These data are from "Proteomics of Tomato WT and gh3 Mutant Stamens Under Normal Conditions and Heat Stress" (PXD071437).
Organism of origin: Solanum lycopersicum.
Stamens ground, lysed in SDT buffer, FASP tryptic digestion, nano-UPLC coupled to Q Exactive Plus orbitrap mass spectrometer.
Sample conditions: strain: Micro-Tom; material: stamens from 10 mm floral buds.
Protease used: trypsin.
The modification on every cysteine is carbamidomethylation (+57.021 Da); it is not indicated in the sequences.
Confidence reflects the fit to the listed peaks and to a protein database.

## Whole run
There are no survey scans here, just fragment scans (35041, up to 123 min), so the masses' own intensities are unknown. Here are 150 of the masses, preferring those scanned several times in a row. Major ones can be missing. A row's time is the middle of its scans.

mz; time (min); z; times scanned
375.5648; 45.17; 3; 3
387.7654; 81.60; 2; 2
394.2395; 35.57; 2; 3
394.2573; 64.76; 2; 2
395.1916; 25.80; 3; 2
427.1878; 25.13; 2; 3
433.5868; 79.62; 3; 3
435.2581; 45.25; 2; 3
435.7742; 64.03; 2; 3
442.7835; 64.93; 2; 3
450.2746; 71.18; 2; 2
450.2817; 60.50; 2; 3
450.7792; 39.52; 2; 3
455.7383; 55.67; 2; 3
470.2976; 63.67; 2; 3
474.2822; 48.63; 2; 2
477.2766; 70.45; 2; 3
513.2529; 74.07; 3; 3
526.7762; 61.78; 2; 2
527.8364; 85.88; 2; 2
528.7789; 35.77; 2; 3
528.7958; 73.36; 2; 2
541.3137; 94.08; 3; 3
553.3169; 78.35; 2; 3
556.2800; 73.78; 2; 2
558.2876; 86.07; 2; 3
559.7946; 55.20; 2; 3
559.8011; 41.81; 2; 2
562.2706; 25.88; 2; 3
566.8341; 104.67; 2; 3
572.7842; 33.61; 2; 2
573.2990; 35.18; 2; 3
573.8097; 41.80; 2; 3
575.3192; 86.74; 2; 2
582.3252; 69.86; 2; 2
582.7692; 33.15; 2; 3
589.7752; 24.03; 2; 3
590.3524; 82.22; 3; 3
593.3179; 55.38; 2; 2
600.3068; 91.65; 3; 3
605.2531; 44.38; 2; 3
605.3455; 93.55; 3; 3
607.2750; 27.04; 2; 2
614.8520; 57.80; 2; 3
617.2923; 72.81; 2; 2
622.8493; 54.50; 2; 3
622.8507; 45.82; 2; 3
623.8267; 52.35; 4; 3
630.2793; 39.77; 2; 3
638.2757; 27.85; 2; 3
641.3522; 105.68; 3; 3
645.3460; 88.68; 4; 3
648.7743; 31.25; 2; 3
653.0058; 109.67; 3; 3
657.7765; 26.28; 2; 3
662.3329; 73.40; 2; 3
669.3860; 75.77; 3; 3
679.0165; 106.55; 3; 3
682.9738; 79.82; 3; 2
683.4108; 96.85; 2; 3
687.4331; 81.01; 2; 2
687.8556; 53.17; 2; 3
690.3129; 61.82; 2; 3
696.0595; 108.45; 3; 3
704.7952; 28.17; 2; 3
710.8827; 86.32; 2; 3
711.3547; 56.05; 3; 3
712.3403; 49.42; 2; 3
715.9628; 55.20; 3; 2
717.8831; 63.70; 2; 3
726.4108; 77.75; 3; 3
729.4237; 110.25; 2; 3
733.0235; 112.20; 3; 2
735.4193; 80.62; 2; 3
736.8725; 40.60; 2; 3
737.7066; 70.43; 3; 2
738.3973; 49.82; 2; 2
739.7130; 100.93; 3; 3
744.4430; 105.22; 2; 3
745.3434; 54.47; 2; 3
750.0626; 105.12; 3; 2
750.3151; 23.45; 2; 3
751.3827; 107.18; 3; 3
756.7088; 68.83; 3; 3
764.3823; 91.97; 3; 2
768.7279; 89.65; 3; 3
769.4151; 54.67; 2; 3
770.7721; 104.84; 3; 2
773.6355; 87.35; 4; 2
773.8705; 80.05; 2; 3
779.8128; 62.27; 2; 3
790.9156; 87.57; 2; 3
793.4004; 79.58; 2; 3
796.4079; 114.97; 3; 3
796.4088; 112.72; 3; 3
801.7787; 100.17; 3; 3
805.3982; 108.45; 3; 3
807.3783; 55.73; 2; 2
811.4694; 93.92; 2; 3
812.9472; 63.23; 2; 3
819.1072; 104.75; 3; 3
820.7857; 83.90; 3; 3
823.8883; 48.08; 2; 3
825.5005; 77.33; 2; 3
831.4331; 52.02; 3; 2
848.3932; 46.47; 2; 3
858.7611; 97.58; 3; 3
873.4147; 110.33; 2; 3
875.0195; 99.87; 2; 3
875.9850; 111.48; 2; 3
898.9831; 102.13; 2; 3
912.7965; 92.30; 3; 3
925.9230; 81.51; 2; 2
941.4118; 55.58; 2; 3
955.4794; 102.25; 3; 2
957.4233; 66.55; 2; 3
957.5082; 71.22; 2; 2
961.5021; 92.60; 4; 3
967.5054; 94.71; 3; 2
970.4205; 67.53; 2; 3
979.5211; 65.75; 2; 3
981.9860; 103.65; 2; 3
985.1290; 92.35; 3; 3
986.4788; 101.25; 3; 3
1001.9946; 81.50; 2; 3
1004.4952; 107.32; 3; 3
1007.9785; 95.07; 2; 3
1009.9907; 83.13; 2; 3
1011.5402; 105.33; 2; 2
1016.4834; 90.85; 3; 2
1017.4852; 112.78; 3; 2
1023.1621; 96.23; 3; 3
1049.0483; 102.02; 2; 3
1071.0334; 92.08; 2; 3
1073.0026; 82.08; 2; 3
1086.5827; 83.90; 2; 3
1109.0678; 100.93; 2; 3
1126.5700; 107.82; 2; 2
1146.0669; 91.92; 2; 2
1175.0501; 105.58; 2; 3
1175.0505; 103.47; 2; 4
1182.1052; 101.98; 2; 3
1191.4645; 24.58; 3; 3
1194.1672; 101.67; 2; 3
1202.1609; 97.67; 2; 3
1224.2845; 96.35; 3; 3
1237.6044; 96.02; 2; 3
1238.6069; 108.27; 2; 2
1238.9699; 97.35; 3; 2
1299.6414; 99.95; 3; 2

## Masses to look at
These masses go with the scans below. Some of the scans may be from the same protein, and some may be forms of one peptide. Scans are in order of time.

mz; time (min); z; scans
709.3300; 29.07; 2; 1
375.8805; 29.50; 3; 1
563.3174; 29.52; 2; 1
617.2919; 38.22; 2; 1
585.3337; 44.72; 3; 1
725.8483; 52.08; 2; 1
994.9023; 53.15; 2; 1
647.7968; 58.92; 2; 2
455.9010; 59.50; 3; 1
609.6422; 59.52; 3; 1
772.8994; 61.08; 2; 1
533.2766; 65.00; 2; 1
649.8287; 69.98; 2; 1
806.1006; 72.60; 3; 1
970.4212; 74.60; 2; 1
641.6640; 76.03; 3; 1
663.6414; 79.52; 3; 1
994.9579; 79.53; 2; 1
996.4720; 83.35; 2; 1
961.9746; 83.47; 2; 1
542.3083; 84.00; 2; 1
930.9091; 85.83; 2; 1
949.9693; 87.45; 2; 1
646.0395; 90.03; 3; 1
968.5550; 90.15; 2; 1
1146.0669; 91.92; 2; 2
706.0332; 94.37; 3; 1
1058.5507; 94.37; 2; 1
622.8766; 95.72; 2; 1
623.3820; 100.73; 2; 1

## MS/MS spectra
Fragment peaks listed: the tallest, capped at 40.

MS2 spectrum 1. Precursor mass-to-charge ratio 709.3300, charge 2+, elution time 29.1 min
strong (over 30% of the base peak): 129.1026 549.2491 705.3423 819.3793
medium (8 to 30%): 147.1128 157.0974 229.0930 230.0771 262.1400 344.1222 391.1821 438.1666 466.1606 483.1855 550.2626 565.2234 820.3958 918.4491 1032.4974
Best candidate: no reliable match

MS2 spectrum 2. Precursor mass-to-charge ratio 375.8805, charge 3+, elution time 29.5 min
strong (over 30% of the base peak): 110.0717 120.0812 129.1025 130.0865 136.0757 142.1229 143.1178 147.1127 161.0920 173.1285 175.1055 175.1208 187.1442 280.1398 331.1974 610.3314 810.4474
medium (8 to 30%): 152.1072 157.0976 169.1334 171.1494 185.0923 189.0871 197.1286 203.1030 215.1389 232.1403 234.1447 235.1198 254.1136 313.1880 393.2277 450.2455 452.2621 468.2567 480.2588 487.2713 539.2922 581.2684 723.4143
Best candidate: LTTSIAAHPSK
Assignment confidence: 99%
Source protein: Farnesyl pyrophosphate synthase (FPS1, O65004)
Peak annotations: y6 = 610.3314, y3 = 331.1974, immonium H = 110.0717, a2 = 187.1442, y1-NH3 = 130.0865, int AAH = 280.1398, y1-H2O = 129.1025, y8 = 810.4474, int TS-CO = 161.0920, y1 = 147.1127, int PS = 185.0923, y2 = 234.1447, y7 = 723.4143, int TS = 189.0871, b2 = 215.1389, y5 = 539.2922, int HP = 235.1198, y3-H2O^2 = 157.0976, y4-H2O = 450.2455, y4 = 468.2567, int TT = 203.1030, y3-H2O = 313.1880, b2-H2O = 197.1286

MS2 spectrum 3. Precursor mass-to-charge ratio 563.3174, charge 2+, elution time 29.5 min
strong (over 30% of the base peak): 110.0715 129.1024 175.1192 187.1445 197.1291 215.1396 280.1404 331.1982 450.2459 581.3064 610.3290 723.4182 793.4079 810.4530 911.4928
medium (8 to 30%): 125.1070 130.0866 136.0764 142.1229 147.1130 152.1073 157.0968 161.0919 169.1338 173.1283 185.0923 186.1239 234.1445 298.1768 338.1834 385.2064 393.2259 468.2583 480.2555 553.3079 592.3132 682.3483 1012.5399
Same neutral mass as scan 2, at another charge and at about the same time. The peaks in common include that scan's b2, y1, y2, y3, y4, y6, y7 and y8.
Best candidate: LTTSIAAHPSK
Assignment confidence: 99%
Source protein: Farnesyl pyrophosphate synthase (FPS1, O65004)
Peak annotations: y3 = 331.1982, y6 = 610.3290, a2 = 187.1445, y9 = 911.4928, y1-H2O = 129.1024, y7 = 723.4182, y8 = 810.4530, immonium H = 110.0715, b2 = 215.1396, b2-H2O = 197.1291, y8-NH3 = 793.4079, y4-H2O = 450.2459, int AAH = 280.1404, y10 = 1012.5399, y1 = 147.1130, b3-H2O = 298.1768, y4 = 468.2583, int PS = 185.0923, y2 = 234.1445, b4-H2O = 385.2064, y6-H2O = 592.3132, int IAAH = 393.2259, y1-NH3 = 130.0866, int PS-CO = 157.0968

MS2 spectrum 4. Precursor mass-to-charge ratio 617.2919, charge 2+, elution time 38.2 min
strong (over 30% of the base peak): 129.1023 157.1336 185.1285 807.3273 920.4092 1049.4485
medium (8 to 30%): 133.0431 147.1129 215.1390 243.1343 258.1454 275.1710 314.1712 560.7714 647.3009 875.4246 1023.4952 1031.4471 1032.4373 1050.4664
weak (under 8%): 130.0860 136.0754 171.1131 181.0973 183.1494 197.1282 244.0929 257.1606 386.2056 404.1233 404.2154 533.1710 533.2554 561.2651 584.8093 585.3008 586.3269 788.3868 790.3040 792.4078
Best candidate: ALELCNEEQK
Assignment confidence: 99%
Source protein: Farnesyl pyrophosphate synthase (FPS1, O65004)
Peak annotations: a2 = 157.1336, b2 = 185.1285, y6 = 807.3273, y8 = 1049.4485, y7 = 920.4092, y1-H2O = 129.1023, y2-NH3 = 258.1454, y1 = 147.1129, b3 = 314.1712, int LE-CO = 215.1390, y5 = 647.3009, int LE = 243.1343, immonium C(cam) = 133.0431, y2 = 275.1710, y8-H2O = 1031.4471, y8-NH3 = 1032.4373, y1-NH3 = 130.0860, y3-H2O = 386.2056, y6-NH3 = 790.3040, int NE = 244.0929, y2-H2O = 257.1606, y4 = 533.2554, int CNE = 404.1233, y3 = 404.2154

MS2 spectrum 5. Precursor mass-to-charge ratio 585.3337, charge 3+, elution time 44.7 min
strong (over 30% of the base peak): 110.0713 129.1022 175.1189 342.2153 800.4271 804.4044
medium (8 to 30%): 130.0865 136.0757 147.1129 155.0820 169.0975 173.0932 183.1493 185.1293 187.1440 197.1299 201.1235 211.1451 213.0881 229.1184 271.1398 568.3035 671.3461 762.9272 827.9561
Best candidate: unassigned

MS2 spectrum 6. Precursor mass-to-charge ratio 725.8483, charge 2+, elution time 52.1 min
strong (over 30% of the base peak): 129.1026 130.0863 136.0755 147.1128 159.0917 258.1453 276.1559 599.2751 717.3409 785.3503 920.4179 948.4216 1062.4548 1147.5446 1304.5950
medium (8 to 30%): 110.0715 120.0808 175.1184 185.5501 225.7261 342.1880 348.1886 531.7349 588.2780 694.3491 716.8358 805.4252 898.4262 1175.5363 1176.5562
Best candidate: RGQPCWYNLEK
Assignment confidence: 99%
Source protein: Farnesyl pyrophosphate synthase (FPS1, O65004)
Peak annotations: y1-H2O = 129.1026, b8 = 1062.4548, y1 = 147.1128, y2-H2O = 258.1453, a9 = 1147.5446, b6 = 785.3503, immonium Y = 136.0755, b5 = 599.2751, b10 = 1304.5950, y1-NH3 = 130.0863, parent-NH3^2 = 717.3409, immonium W = 159.0917, y2 = 276.1559, b7 = 948.4216, a7 = 920.4179, b9^2 = 588.2780, b3 = 342.1880, b9 = 1175.5363, parent-H2O^2 = 716.8358, b8^2 = 531.7349

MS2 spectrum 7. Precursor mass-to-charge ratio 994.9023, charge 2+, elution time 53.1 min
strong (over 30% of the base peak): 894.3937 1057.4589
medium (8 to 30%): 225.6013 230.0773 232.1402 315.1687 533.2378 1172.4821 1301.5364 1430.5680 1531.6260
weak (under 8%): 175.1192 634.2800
Best candidate: no confident match

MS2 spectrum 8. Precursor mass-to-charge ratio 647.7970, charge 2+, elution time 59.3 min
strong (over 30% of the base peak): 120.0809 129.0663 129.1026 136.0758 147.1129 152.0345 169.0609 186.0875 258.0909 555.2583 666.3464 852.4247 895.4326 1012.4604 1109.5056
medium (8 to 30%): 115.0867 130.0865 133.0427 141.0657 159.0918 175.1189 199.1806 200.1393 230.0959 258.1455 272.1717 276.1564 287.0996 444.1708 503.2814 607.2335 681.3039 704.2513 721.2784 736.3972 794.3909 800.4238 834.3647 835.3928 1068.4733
Against scan 6, the neutral mass is about 156.10 Da lighter. Recurring here: scan 6's y1 and y2. Shifted by that mass: scan 6's b3 to 186.0875 (b2 here).
Best candidate: GQPCWYNLEK
Assignment confidence: 99%
Source protein: Farnesyl pyrophosphate synthase (FPS1, O65004)
Peak annotations: y8 = 1109.5056, b2-NH3 = 169.0609, b2 = 186.0875, y6 = 852.4247, y8^2 = 555.2583, int PC = 258.0909, y7 = 1012.4604, immonium Y = 136.0758, y1-H2O = 129.1026, y1 = 147.1129, y5 = 666.3464, y4 = 503.2814, int PC-CO = 230.0959, int PCWYNL = 834.3647, int PCWYN = 721.2784, y1-NH3 = 130.0865, int PCW = 444.1708, immonium W = 159.0918, y6-NH3 = 835.3928, y2-H2O = 258.1455, y2 = 276.1564, immonium C(cam) = 133.0427, int PCWY = 607.2335

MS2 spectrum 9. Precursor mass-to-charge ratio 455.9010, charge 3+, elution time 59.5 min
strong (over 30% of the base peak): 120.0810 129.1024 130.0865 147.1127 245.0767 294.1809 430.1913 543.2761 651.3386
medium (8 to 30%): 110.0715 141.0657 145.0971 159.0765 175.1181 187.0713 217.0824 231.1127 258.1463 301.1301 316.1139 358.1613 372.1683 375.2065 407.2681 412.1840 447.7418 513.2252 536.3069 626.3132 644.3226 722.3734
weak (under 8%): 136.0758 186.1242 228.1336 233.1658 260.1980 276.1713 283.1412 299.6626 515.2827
Best candidate: DGKELTADEIFK
Assignment confidence: 99%
Source protein: Farnesyl pyrophosphate synthase (FPS1, O65004)
Peak annotations: immonium F = 120.0810, y1-H2O = 129.1024, y2 = 294.1809, y1 = 147.1127, y1-NH3 = 130.0865, y5 = 651.3386, int DE = 245.0767, b4 = 430.1913, b5 = 543.2761, y6 = 722.3734, y4 = 536.3069, int ADE = 316.1139, int KE = 258.1463, b4-H2O = 412.1840, int DE-CO = 217.0824, int AD = 187.0713, int DEI = 358.1613, y3 = 407.2681, int AD-CO = 159.0765, b6-H2O = 626.3132, b6 = 644.3226, a5 = 515.2827, b3-H2O = 283.1412, int GK = 186.1242, y2-H2O = 276.1713

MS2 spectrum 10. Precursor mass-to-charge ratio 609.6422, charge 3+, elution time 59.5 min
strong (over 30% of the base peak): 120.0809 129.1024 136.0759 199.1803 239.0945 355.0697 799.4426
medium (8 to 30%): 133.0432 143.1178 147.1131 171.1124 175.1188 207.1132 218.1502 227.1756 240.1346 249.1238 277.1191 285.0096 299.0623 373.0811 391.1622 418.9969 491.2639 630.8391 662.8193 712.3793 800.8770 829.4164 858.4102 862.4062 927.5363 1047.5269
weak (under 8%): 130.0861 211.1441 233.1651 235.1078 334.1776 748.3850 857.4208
Best candidate: ILFENYGKDNAACIAK
Assignment confidence: 99%
Source protein: Farnesyl pyrophosphate synthase (FPS1, O65004)
Peak annotations: immonium Y = 136.0759, immonium F = 120.0809, y1-H2O = 129.1024, a2 = 199.1803, immonium C(cam) = 133.0432, y1 = 147.1131, y8 = 862.4062, y2 = 218.1502, y14^2 = 800.8770, y10 = 1047.5269, b2 = 227.1756, int FEN = 391.1622, y4 = 491.2639, y12^2 = 662.8193, y1-NH3 = 130.0861, y15^2 = 857.4208

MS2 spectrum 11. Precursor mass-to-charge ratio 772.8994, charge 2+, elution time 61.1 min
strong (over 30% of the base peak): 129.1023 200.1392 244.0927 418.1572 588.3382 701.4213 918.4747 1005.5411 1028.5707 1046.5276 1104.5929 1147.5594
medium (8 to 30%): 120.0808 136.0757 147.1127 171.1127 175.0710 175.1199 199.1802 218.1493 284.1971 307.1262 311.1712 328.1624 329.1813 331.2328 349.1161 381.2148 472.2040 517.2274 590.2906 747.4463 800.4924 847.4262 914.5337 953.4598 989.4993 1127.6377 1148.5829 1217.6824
Best candidate: SSDQVNNVIGAELAK
Assignment confidence: 99%
Source protein: Calcium-transporting ATPase (LOC101262099, A0A3Q7G0L9)
Peak annotations: y10 = 1028.5707, y6 = 588.3382, y7 = 701.4213, y1-H2O = 129.1023, int DQ = 244.0927, b4 = 418.1572, y8 = 800.4924, y2 = 218.1493, y9 = 914.5337, y11 = 1127.6377, y1 = 147.1127, int IG = 171.1127, b5 = 517.2274, b2 = 175.0710, int VNN = 328.1624, y3 = 331.2328
Looks chimeric with: AKEIVSGNPVAVFSK [z=2] - b2 = 200.1392, b3 = 329.1813, y3 = 381.2148, y10 = 1005.5411, y12 = 1217.6824

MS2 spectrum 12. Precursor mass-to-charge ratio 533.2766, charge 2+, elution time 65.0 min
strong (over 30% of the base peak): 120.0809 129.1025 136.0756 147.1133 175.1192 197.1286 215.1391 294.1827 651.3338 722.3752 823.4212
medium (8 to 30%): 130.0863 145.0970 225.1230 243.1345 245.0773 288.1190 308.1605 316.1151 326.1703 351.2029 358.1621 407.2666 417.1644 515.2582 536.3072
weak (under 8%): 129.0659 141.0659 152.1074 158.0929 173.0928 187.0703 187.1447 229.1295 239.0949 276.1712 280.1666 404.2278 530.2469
Compared with scan 9, this peptide measures about 300.14 Da lighter. The peaks in common include scan 9's y1, y2, y3, y4, y5 and y6. Moved by the same mass: scan 9's b5 to 243.1345 (b2 here).
Best candidate: ELTADEIFK
Assignment confidence: 99%
Source protein: Farnesyl pyrophosphate synthase (FPS1, O65004)
Peak annotations: a2 = 215.1391, y2 = 294.1827, y7 = 823.4212, y6 = 722.3752, y1-H2O = 129.1025, immonium F = 120.0809, y5 = 651.3338, y1 = 147.1133, y1-NH3 = 130.0863, int TADE = 417.1644, y4 = 536.3072, int TA-CO = 145.0970, y3 = 407.2666, int ADE = 316.1151, int DEI = 358.1621, y5^2 = 326.1703, int TAD = 288.1190, b2-H2O = 225.1230, int DE = 245.0773, b2 = 243.1345, int TA = 173.0928, y2-H2O = 276.1712, int AD = 187.0703, b5 = 530.2469

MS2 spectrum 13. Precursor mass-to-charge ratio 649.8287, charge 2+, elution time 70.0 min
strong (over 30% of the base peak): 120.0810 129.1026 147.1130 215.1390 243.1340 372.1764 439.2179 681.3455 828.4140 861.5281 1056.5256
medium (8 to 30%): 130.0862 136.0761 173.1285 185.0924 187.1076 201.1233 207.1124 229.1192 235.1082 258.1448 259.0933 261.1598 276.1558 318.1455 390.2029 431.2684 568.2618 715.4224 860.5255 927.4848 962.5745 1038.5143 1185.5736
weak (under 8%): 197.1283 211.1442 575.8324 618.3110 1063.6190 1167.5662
Best candidate: LEEVFLEYEK
Assignment confidence: 99%
Source protein: Farnesyl pyrophosphate synthase (FPS1, O65004)
Peak annotations: immonium F = 120.0810, a2 = 215.1390, b2 = 243.1340, y6 = 828.4140, y1 = 147.1130, y8 = 1056.5256, y1-H2O = 129.1026, y3 = 439.2179, y5 = 681.3455, b3 = 372.1764, y7 = 927.4848, immonium Y = 136.0761, y4 = 568.2618, y1-NH3 = 130.0862, int FL = 261.1598, y9 = 1185.5736, int EV-CO = 201.1233, int EV = 229.1192, y2-H2O = 258.1448, int FLE = 390.2029, y8-H2O = 1038.5143, y2 = 276.1558, int EE = 259.0933, y9-H2O = 1167.5662, b5 = 618.3110

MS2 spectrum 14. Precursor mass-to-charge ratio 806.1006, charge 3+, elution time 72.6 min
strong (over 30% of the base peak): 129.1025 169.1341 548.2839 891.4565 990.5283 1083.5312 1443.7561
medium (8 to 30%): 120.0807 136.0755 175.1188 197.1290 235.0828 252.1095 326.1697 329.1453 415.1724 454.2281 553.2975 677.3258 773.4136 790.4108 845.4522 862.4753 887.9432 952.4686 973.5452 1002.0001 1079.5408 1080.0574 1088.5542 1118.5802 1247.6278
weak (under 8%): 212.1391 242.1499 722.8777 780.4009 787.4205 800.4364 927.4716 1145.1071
Best candidate: KLQAEQFKPVEQVTLEPFER
Assignment confidence: 99%
Source protein: Fibrillarin (LOC101261490, A0A3Q7FH28)
Peak annotations: y7 = 891.4565, y12 = 1443.7561, y4 = 548.2839, y8 = 990.5283, int PV-CO = 169.1341, y10 = 1247.6278, b7 = 845.4522, y5 = 677.3258, immonium F = 120.0807, y6 = 790.4108, b8 = 973.5452, y1 = 175.1188, y9 = 1118.5802, y18-NH3^2 = 1079.5408, int PVE = 326.1697, b5-NH3 = 553.2975, int QAE = 329.1453, int PVEQ = 454.2281, int PV = 197.1290, b4-H2O^2 = 212.1391, int LQ = 242.1499

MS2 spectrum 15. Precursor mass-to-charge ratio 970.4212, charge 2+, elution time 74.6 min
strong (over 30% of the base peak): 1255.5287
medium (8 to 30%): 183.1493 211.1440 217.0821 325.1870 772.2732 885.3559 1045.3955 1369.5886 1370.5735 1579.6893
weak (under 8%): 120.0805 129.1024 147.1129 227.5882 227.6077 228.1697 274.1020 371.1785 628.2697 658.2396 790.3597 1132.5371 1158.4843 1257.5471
Best candidate: unknown

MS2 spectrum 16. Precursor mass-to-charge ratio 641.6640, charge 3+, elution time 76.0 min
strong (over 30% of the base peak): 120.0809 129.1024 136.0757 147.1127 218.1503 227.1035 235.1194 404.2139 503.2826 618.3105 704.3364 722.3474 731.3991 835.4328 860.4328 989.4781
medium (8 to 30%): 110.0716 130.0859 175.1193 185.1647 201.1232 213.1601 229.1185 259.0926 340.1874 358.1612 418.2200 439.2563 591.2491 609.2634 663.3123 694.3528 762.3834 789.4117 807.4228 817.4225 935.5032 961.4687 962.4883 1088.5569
Best candidate: HPSAESLLVEEIDVGEAK
Assignment confidence: 99%
Source protein: tRNA-binding domain-containing protein (LOC101248684, A0A3Q7GR57)
Peak annotations: b8 = 835.4328, b7 = 722.3474, y9 = 989.4781, y1-H2O = 129.1024, y4 = 404.2139, b7-H2O = 704.3364, y7 = 731.3991, y6 = 618.3105, y5 = 503.2826, b2 = 235.1194, y8 = 860.4328, y2 = 218.1503, y1 = 147.1127, int VE = 229.1185, b6 = 609.2634, b8-H2O = 817.4225, immonium H = 110.0716, y1-NH3 = 130.0859, int LV-CO = 185.1647, y2-NH3 = 201.1232, b6-H2O = 591.2491, int LV = 213.1601, int VEE = 358.1612, y10 = 1088.5569, a7 = 694.3528, int EE = 259.0926, b8^2 = 418.2200

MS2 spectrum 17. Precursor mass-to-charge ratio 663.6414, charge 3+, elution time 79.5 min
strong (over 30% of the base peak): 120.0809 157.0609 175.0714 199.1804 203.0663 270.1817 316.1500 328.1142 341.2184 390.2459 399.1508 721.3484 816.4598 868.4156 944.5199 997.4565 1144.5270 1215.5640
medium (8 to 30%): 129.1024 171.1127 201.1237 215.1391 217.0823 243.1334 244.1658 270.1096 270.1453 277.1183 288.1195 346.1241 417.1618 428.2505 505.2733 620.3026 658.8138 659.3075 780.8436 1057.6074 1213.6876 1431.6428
Best candidate: SDLLEDTAFEFTDDSRK
Assignment confidence: 99%
Source protein: Farnesyl pyrophosphate synthase (FPS1, O65004)
Peak annotations: y7 = 868.4156, y9 = 1144.5270, y8 = 997.4565, b3 = 316.1500, b2 = 203.0663, y6 = 721.3484, y3 = 390.2459, immonium F = 120.0809, int EDT-H2O = 328.1142, y10 = 1215.5640, a2 = 175.0714, y4 = 505.2733, y13^2 = 780.8436, y5 = 620.3026, int DTA-H2O = 270.1096, int FE = 277.1183, int EDT = 346.1241, int LE = 243.1334, int LE-CO = 215.1391, y1-H2O = 129.1024, y11^2 = 658.8138, y12 = 1431.6428, int EDTA = 417.1618, int DTA = 288.1195, int DT = 217.0823
Looks chimeric with: IGVIQFQISPPK [z=2] - b2 = 171.1127, y2 = 244.1658, b3 = 270.1817, y3 = 341.2184, y4 = 428.2505, y7 = 816.4598, y8 = 944.5199, y9 = 1057.6074, y11 = 1213.6876

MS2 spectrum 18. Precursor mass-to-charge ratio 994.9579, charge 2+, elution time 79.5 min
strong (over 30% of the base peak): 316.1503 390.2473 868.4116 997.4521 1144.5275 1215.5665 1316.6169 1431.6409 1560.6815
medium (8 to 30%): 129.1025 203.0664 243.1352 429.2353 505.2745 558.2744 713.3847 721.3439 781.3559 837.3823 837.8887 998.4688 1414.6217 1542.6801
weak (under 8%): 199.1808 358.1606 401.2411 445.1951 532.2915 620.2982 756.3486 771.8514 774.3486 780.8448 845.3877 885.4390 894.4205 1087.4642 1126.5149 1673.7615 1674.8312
The same neutral mass as scan 17, at another charge and at about the same time. The peaks in common include scan 17's y5, y6, y7, y8, y9, y10, y12 and y13^2.
Best candidate: SDLLEDTAFEFTDDSRK
Assignment confidence: 99%
Source protein: Farnesyl pyrophosphate synthase (FPS1, O65004)
Peak annotations: b3 = 316.1503, y12 = 1431.6409, y9 = 1144.5275, y13 = 1560.6815, y7 = 868.4116, y10 = 1215.5665, y11 = 1316.6169, y8 = 997.4521, y3 = 390.2473, y6 = 721.3439, b4 = 429.2353, y4 = 505.2745, y13-H2O = 1542.6801, y14^2 M+1 = 837.8887, b2 = 203.0664, int LE = 243.1352, y14^2 = 837.3823, y1-H2O = 129.1025, y12-NH3 = 1414.6217, b5 = 558.2744, y5 = 620.2982, y14 = 1673.7615, y13-H2O^2 = 771.8514, y13^2 = 780.8448, a4 = 401.2411, int LED = 358.1606, y9-H2O = 1126.5149, b7-H2O = 756.3486, b7 = 774.3486, b8 = 845.3877

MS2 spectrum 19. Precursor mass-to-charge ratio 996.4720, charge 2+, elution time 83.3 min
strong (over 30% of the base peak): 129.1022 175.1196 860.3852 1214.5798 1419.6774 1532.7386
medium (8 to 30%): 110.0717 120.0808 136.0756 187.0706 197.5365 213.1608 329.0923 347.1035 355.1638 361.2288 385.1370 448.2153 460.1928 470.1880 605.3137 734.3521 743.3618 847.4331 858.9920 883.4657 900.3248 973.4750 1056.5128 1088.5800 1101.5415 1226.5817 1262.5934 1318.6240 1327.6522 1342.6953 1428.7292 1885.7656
Best candidate: ECGILTDDGLAIEGPEFR
Assignment confidence: 99%
Source protein: Calcium-transporting ATPase (LOC101262099, A0A3Q7G0L9)
Peak annotations: y14 = 1532.7386, y13 = 1419.6774, y1 = 175.1196, y12 = 1318.6240, y10 = 1088.5800, y7 = 847.4331, b3-H2O = 329.0923, immonium F = 120.0808, y6 = 734.3521, y5 = 605.3137, b4 = 460.1928, b3 = 347.1035

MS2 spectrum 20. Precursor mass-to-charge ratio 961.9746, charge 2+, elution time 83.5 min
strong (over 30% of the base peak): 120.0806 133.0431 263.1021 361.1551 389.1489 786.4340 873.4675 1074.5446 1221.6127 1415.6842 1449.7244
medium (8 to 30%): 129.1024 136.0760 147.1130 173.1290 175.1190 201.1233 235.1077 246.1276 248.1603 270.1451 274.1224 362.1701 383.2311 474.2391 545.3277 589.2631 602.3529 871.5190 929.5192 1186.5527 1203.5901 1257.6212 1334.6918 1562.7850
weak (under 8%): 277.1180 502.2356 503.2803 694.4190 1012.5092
Best candidate: SLCIDIFNSSPSGPSITK
Assignment confidence: 90%
Source protein: tRNA-binding domain-containing protein (LOC101248684, A0A3Q7GR57)
Peak annotations: y12 = 1221.6127, y8 = 786.4340, y14 = 1449.7244, int CID = 389.1489, b3 = 361.1551, immonium C(cam) = 133.0431, y11 = 1074.5446, y9 = 873.4675, immonium F = 120.0806, int LC-CO = 246.1276, b5 = 589.2631, y13 = 1334.6918, y1-H2O = 129.1024, y5 = 545.3277, y6 = 602.3529, y1 = 147.1130, y2 = 248.1603, a2 = 173.1290, b2 = 201.1233, y12-H2O = 1203.5901, b4 = 474.2391, int LC = 274.1224, int LCID = 502.2356
Looks chimeric with: DFVFGTASSAYQFEGAVK [z=2] - b2 = 263.1021, b3 = 362.1701, y5 = 503.2803, y9 = 1012.5092, y14 = 1415.6842

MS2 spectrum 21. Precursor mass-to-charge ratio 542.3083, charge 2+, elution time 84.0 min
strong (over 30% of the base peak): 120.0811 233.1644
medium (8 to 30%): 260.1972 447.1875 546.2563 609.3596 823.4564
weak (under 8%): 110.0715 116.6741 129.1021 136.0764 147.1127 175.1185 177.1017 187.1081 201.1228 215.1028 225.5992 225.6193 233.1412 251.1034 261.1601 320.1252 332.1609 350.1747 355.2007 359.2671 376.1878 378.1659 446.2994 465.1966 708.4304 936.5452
Best candidate: FLDVYSVLK
Assignment confidence: 99%
Source protein: Farnesyl pyrophosphate synthase (FPS1, O65004)
Peak annotations: immonium F = 120.0811, a2 = 233.1644, y7 = 823.4564, y2 = 260.1972, y5 = 609.3596, immonium Y = 136.0764, y1-H2O = 129.1021, y4 = 446.2994, int DV = 215.1028, y1 = 147.1127, b3 = 376.1878, y8 = 936.5452, y6 = 708.4304, b2 = 261.1601, int SV = 187.1081, int DVY = 378.1659, y3 = 359.2671, int DVYS = 465.1966, int YS = 251.1034

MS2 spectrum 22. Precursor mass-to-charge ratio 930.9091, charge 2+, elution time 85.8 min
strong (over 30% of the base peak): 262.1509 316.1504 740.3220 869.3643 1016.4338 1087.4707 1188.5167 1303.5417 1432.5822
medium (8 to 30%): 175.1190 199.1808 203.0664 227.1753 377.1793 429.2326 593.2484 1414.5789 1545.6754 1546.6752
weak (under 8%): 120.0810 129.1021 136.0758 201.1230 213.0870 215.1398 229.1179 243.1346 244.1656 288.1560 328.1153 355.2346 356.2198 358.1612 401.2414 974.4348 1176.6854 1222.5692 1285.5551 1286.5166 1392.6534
Against scan 18, this peptide measures about 128.10 Da lighter. Shared peaks include that scan's b2, b3 and b4. Shifted by that mass: scan 18's y3 to 262.1509 (y2 here), y4 to 377.1793 (y3 here), y6 to 593.2484 (y5 here), y7 to 740.3220 (y6 here), y8 to 869.3643 (y7 here).
Best candidate: SDLLEDTAFEFTDDSR
Assignment confidence: 99%
Source protein: Farnesyl pyrophosphate synthase (FPS1, O65004)
Peak annotations: b3 = 316.1504, y8 = 1016.4338, y11 = 1303.5417, y12 = 1432.5822, y9 = 1087.4707, y2 = 262.1509, y10 = 1188.5167, y6 = 740.3220, y7 = 869.3643, y5 = 593.2484, y3 = 377.1793, b2 = 203.0664, y12-H2O = 1414.5789, int LL = 227.1753, int LL-CO = 199.1808, y13 M+1 = 1546.6752, y13 = 1545.6754, y1 = 175.1190, b4 = 429.2326, int DL = 229.1179, int LE = 243.1346, int LED = 358.1612, immonium F = 120.0810, a3 = 288.1560, y11-NH3 = 1286.5166, int LE-CO = 215.1398, a4 = 401.2414, int LLE = 356.2198, int DL-CO = 201.1230

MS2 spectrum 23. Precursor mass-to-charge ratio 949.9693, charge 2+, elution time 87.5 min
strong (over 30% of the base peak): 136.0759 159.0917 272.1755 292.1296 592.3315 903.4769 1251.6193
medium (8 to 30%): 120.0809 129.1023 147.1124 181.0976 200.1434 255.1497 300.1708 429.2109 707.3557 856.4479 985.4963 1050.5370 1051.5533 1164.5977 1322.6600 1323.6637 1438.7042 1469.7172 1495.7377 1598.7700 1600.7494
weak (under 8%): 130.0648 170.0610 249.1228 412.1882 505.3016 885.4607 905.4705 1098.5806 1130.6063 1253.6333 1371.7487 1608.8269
Best candidate: WIEFASNFPVDSGTSLK selected as M+1
Assignment confidence: 99%
Source protein: tRNA-binding domain-containing protein (LOC101248684, A0A3Q7GR57)
Peak annotations: y9 = 903.4769, a2 = 272.1755, y12 = 1251.6193, y6 = 592.3315, immonium W = 159.0917, b2 = 300.1708, y10 = 1050.5370, b3 = 429.2109, y7 = 707.3557, y15 = 1598.7700, y13 M+1 = 1323.6637, y13 = 1322.6600, y14 = 1469.7172, y11 = 1164.5977, y1-H2O = 129.1023, immonium F = 120.0809, y1 = 147.1124, y5 = 505.3016, y9-H2O = 885.4607

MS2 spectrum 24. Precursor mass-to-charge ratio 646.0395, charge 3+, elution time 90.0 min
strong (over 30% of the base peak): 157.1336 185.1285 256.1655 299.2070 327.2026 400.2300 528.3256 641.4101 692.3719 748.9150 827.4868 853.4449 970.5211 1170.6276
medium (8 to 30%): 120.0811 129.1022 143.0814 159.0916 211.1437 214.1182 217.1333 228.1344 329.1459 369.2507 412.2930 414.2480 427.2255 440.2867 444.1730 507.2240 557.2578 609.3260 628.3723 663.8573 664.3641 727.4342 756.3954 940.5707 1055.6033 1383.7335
Best candidate: LAAAILGGVDDIWIKPGAR
Assignment confidence: 99%
Source protein: Fibrillarin (LOC101261490, A0A3Q7FH28)
Peak annotations: y4 = 400.2300, b3 = 256.1655, y7 = 827.4868, b2 = 185.1285, b4 = 327.2026, y5 = 528.3256, y6 = 641.4101, a2 = 157.1336, y13^2 = 692.3719, a4 = 299.2070, y10 = 1170.6276, y14^2 = 748.9150, int AAA = 214.1182, y8 = 940.5707, y13 = 1383.7335, y9 = 1055.6033, b5 = 440.2867, int AAIL = 369.2507, a5 = 412.2930, y7^2 = 414.2480, y12^2 M+1 = 664.3641, int LGG = 228.1344, int AA = 143.0814, y12^2 = 663.8573, int GGVD = 329.1459, immonium W = 159.0916

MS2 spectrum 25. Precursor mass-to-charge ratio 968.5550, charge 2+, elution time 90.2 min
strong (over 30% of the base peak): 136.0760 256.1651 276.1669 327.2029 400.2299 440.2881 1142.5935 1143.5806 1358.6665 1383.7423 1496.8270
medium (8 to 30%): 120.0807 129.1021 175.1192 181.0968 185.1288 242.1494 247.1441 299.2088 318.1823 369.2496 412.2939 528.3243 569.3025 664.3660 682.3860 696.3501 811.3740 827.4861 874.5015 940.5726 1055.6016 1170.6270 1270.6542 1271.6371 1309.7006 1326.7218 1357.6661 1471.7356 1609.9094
The same neutral mass as scan 24, at another charge and at about the same time. Recurring here: scan 24's b5, y4, y5, y7, y8, y9, y10 and y13.
Best candidate: LAAAILGGVDDIWIKPGAR
Assignment confidence: 99%
Source protein: Fibrillarin (LOC101261490, A0A3Q7FH28)
Peak annotations: y13 = 1383.7423, y14 = 1496.8270, b4 = 327.2029, y4 = 400.2299, b3 = 256.1651, b5 = 440.2881, y8 = 940.5726, b2 = 185.1288, y12 = 1326.7218, a4 = 299.2088, y5 = 528.3243, y1 = 175.1192, y10 = 1170.6270, a5 = 412.2939, y7 = 827.4861, int AAIL = 369.2496, y15 = 1609.9094, y9 = 1055.6016, y12-NH3 = 1309.7006

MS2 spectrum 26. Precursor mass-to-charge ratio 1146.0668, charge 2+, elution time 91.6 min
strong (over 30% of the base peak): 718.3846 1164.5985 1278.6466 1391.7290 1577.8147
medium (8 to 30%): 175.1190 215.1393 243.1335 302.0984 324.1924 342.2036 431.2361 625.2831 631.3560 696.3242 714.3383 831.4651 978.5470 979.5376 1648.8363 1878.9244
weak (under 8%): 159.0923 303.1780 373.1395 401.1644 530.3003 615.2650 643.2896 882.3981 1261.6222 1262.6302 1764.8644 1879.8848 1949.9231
Best candidate: none found

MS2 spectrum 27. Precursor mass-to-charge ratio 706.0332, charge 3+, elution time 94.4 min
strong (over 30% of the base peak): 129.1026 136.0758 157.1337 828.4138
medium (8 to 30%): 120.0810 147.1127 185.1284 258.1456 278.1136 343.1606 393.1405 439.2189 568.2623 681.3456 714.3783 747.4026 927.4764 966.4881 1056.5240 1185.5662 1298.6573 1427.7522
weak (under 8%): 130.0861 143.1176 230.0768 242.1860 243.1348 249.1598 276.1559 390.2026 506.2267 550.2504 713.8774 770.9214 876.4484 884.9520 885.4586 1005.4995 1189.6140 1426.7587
Relative to scan 13, this peptide measures about 817.43 Da heavier. Recurring here: that scan's y2, y3, y4, y5, y6, y7, y8 and y9. Shifted by that mass: scan 13's b3 to 1189.6140 (b10 here).
Best candidate: ALYNDLKLEEVFLEYEK
Assignment confidence: 99%
Source protein: Farnesyl pyrophosphate synthase (FPS1, O65004)
Peak annotations: a2 = 157.1337, immonium Y = 136.0758, y6 = 828.4138, y1-H2O = 129.1026, b2 = 185.1284, y10 = 1298.6573, immonium F = 120.0810, y3 = 439.2189, int YND = 393.1405, y5 = 681.3456, y4 = 568.2623, y9 = 1185.5662, y1 = 147.1127, y2-H2O = 258.1456, y7 = 927.4764, y15^2 = 966.4881, y8 = 1056.5240, int NDL = 343.1606, y11 M+1 = 1427.7522, int YN = 278.1136, int ND = 230.0768, y11 = 1426.7587, y14^2 M+1 = 885.4586, int LE = 243.1348, y2 = 276.1559, y1-NH3 = 130.0861, int LK = 242.1860, int FLE = 390.2026, y14-NH3^2 = 876.4484, y4-H2O = 550.2504, int LYND = 506.2267, b10 = 1189.6140, y11^2 = 713.8774, y14^2 = 884.9520

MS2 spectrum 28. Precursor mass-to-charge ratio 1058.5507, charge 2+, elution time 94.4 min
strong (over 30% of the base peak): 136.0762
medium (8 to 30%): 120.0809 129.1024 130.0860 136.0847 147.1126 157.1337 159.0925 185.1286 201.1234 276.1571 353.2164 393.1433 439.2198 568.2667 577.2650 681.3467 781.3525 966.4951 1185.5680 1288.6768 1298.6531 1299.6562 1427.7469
The same neutral mass as scan 27, at another charge and at about the same time. Shared peaks include that scan's y1, y2, y3, y4, y5, y9, y10 and y15^2.
Best candidate: ALYNDLKLEEVFLEYEK
Assignment confidence: 99%
Source protein: Farnesyl pyrophosphate synthase (FPS1, O65004)
Peak annotations: immonium Y = 136.0762, y3 = 439.2198, y1 = 147.1126, y1-H2O = 129.1024, int YND = 393.1433, y9 = 1185.5680, y10 M+1 = 1299.6562, immonium F = 120.0809, y10 = 1298.6531, y5 = 681.3467, y2 = 276.1571, b11 = 1288.6768, b5 = 577.2650, y15^2 = 966.4951, b2 = 185.1286, a2 = 157.1337, y4 = 568.2667, y1-NH3 = 130.0860

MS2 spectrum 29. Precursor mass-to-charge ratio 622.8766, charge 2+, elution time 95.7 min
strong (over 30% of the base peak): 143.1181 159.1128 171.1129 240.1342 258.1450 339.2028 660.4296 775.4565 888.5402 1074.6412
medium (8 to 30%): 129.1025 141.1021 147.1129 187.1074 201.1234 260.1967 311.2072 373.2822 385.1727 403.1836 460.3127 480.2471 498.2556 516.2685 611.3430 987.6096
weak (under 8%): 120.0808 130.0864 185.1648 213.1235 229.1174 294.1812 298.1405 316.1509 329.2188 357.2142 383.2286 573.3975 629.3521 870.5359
Best candidate: GLSVIDSLSLLK
Assignment confidence: 99%
Source protein: Farnesyl pyrophosphate synthase (FPS1, O65004)
Peak annotations: y8 = 888.5402, a2 = 143.1181, y7 = 775.4565, b3-H2O = 240.1342, b2 = 171.1129, int SV-CO = 159.1128, b4-H2O = 339.2028, y10 = 1074.6412, y6 = 660.4296, b3 = 258.1450, y4 = 460.3127, int SV = 187.1074, y2 = 260.1967, y9 = 987.6096, y1 = 147.1129, y3 = 373.2822, int LS = 201.1234, y1-H2O = 129.1025, int DSLS = 403.1836, b4 = 357.2142, int IDS = 316.1509, y1-NH3 = 130.0864, y5 = 573.3975, int IDS-H2O = 298.1405, a4 = 329.2188, int ID = 229.1174, y8-H2O = 870.5359

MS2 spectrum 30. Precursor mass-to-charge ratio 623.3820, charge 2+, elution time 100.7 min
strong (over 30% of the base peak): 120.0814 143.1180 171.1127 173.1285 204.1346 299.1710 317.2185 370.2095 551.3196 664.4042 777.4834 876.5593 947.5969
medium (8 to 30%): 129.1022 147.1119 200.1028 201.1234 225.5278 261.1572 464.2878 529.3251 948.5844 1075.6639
Best candidate: AVQAVLLSFLGK
Assignment confidence: 99%
Source protein: Farnesyl pyrophosphate synthase (FPS1, O65004)
Peak annotations: a2 = 143.1180, b3 = 299.1710, y7 = 777.4834, immonium F = 120.0814, y6 = 664.4042, y8 = 876.5593, b2 = 171.1127, y5 = 551.3196, y2 = 204.1346, y3 = 317.2185, int LS-CO = 173.1285, b4 = 370.2095, y9 = 947.5969, y10-H2O^2 = 529.3251, y4 = 464.2878, int QA = 200.1028, y1-H2O = 129.1022, y10 = 1075.6639, int LS = 201.1234, y1 = 147.1119

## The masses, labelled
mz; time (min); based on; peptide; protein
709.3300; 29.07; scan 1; unknown; -
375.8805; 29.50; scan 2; LTTSIAAHPSK; FPS1
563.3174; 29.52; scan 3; LTTSIAAHPSK; FPS1
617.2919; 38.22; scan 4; ALELCNEEQK; FPS1
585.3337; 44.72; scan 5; unknown; -
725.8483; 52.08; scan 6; RGQPCWYNLEK; FPS1
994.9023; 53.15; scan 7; unknown; -
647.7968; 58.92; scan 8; GQPCWYNLEK; FPS1
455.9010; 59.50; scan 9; DGKELTADEIFK; FPS1
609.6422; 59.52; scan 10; ILFENYGKDNAACIAK; FPS1
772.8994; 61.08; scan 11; SSDQVNNVIGAELAK; Calcium-transporting ATPase (A0A3Q7G0L9)
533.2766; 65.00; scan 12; ELTADEIFK; FPS1
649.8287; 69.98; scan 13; LEEVFLEYEK; FPS1
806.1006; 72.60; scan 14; KLQAEQFKPVEQVTLEPFER; Fibrillarin (A0A3Q7FH28)
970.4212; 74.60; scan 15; unknown; -
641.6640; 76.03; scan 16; HPSAESLLVEEIDVGEAK; tRNA-binding domain-containing protein (A0A3Q7GR57)
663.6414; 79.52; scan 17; SDLLEDTAFEFTDDSRK; FPS1
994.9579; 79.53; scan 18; SDLLEDTAFEFTDDSRK; FPS1
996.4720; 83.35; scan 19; ECGILTDDGLAIEGPEFR; Calcium-transporting ATPase (A0A3Q7G0L9)
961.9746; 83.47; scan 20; SLCIDIFNSSPSGPSITK; tRNA-binding domain-containing protein (A0A3Q7GR57)
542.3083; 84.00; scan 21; FLDVYSVLK; FPS1
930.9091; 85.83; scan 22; SDLLEDTAFEFTDDSR; FPS1
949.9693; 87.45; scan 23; WIEFASNFPVDSGTSLK selected as M+1; tRNA-binding domain-containing protein (A0A3Q7GR57)
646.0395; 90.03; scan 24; LAAAILGGVDDIWIKPGAR; Fibrillarin (A0A3Q7FH28)
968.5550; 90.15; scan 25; LAAAILGGVDDIWIKPGAR; Fibrillarin (A0A3Q7FH28)
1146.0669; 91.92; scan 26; unknown; -
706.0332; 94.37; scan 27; ALYNDLKLEEVFLEYEK; FPS1
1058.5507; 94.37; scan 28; ALYNDLKLEEVFLEYEK; FPS1
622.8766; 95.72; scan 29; GLSVIDSLSLLK; FPS1
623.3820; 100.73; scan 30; AVQAVLLSFLGK; FPS1

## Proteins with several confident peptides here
- Scans 2, 3, 4, 6, 8, 9, 10, 12, 13, 17, 18, 21, 22, 27, 28, 29 and 30: 14 peptides of Farnesyl pyrophosphate synthase (FPS1, O65004). These scans cover residues 8-33, 51-74, 103-113, 263-272, 274-289, 292-308 and 314-336 of its 342 residues.
- Scans 11 and 19: 2 peptides of Calcium-transporting ATPase (LOC101262099, A0A3Q7G0L9). These scans cover residues 84-98 and 701-718 of its 1043 residues.
- Scans 14, 24 and 25: 2 peptides of Fibrillarin (LOC101261490, A0A3Q7FH28). These scans cover residues 135-153 and 276-295 of its 314 residues.
- Scans 16, 20 and 23: 3 peptides of tRNA-binding domain-containing protein (LOC101248684, A0A3Q7GR57). These scans cover residues 38-55, 62-78 and 242-259 of its 386 residues.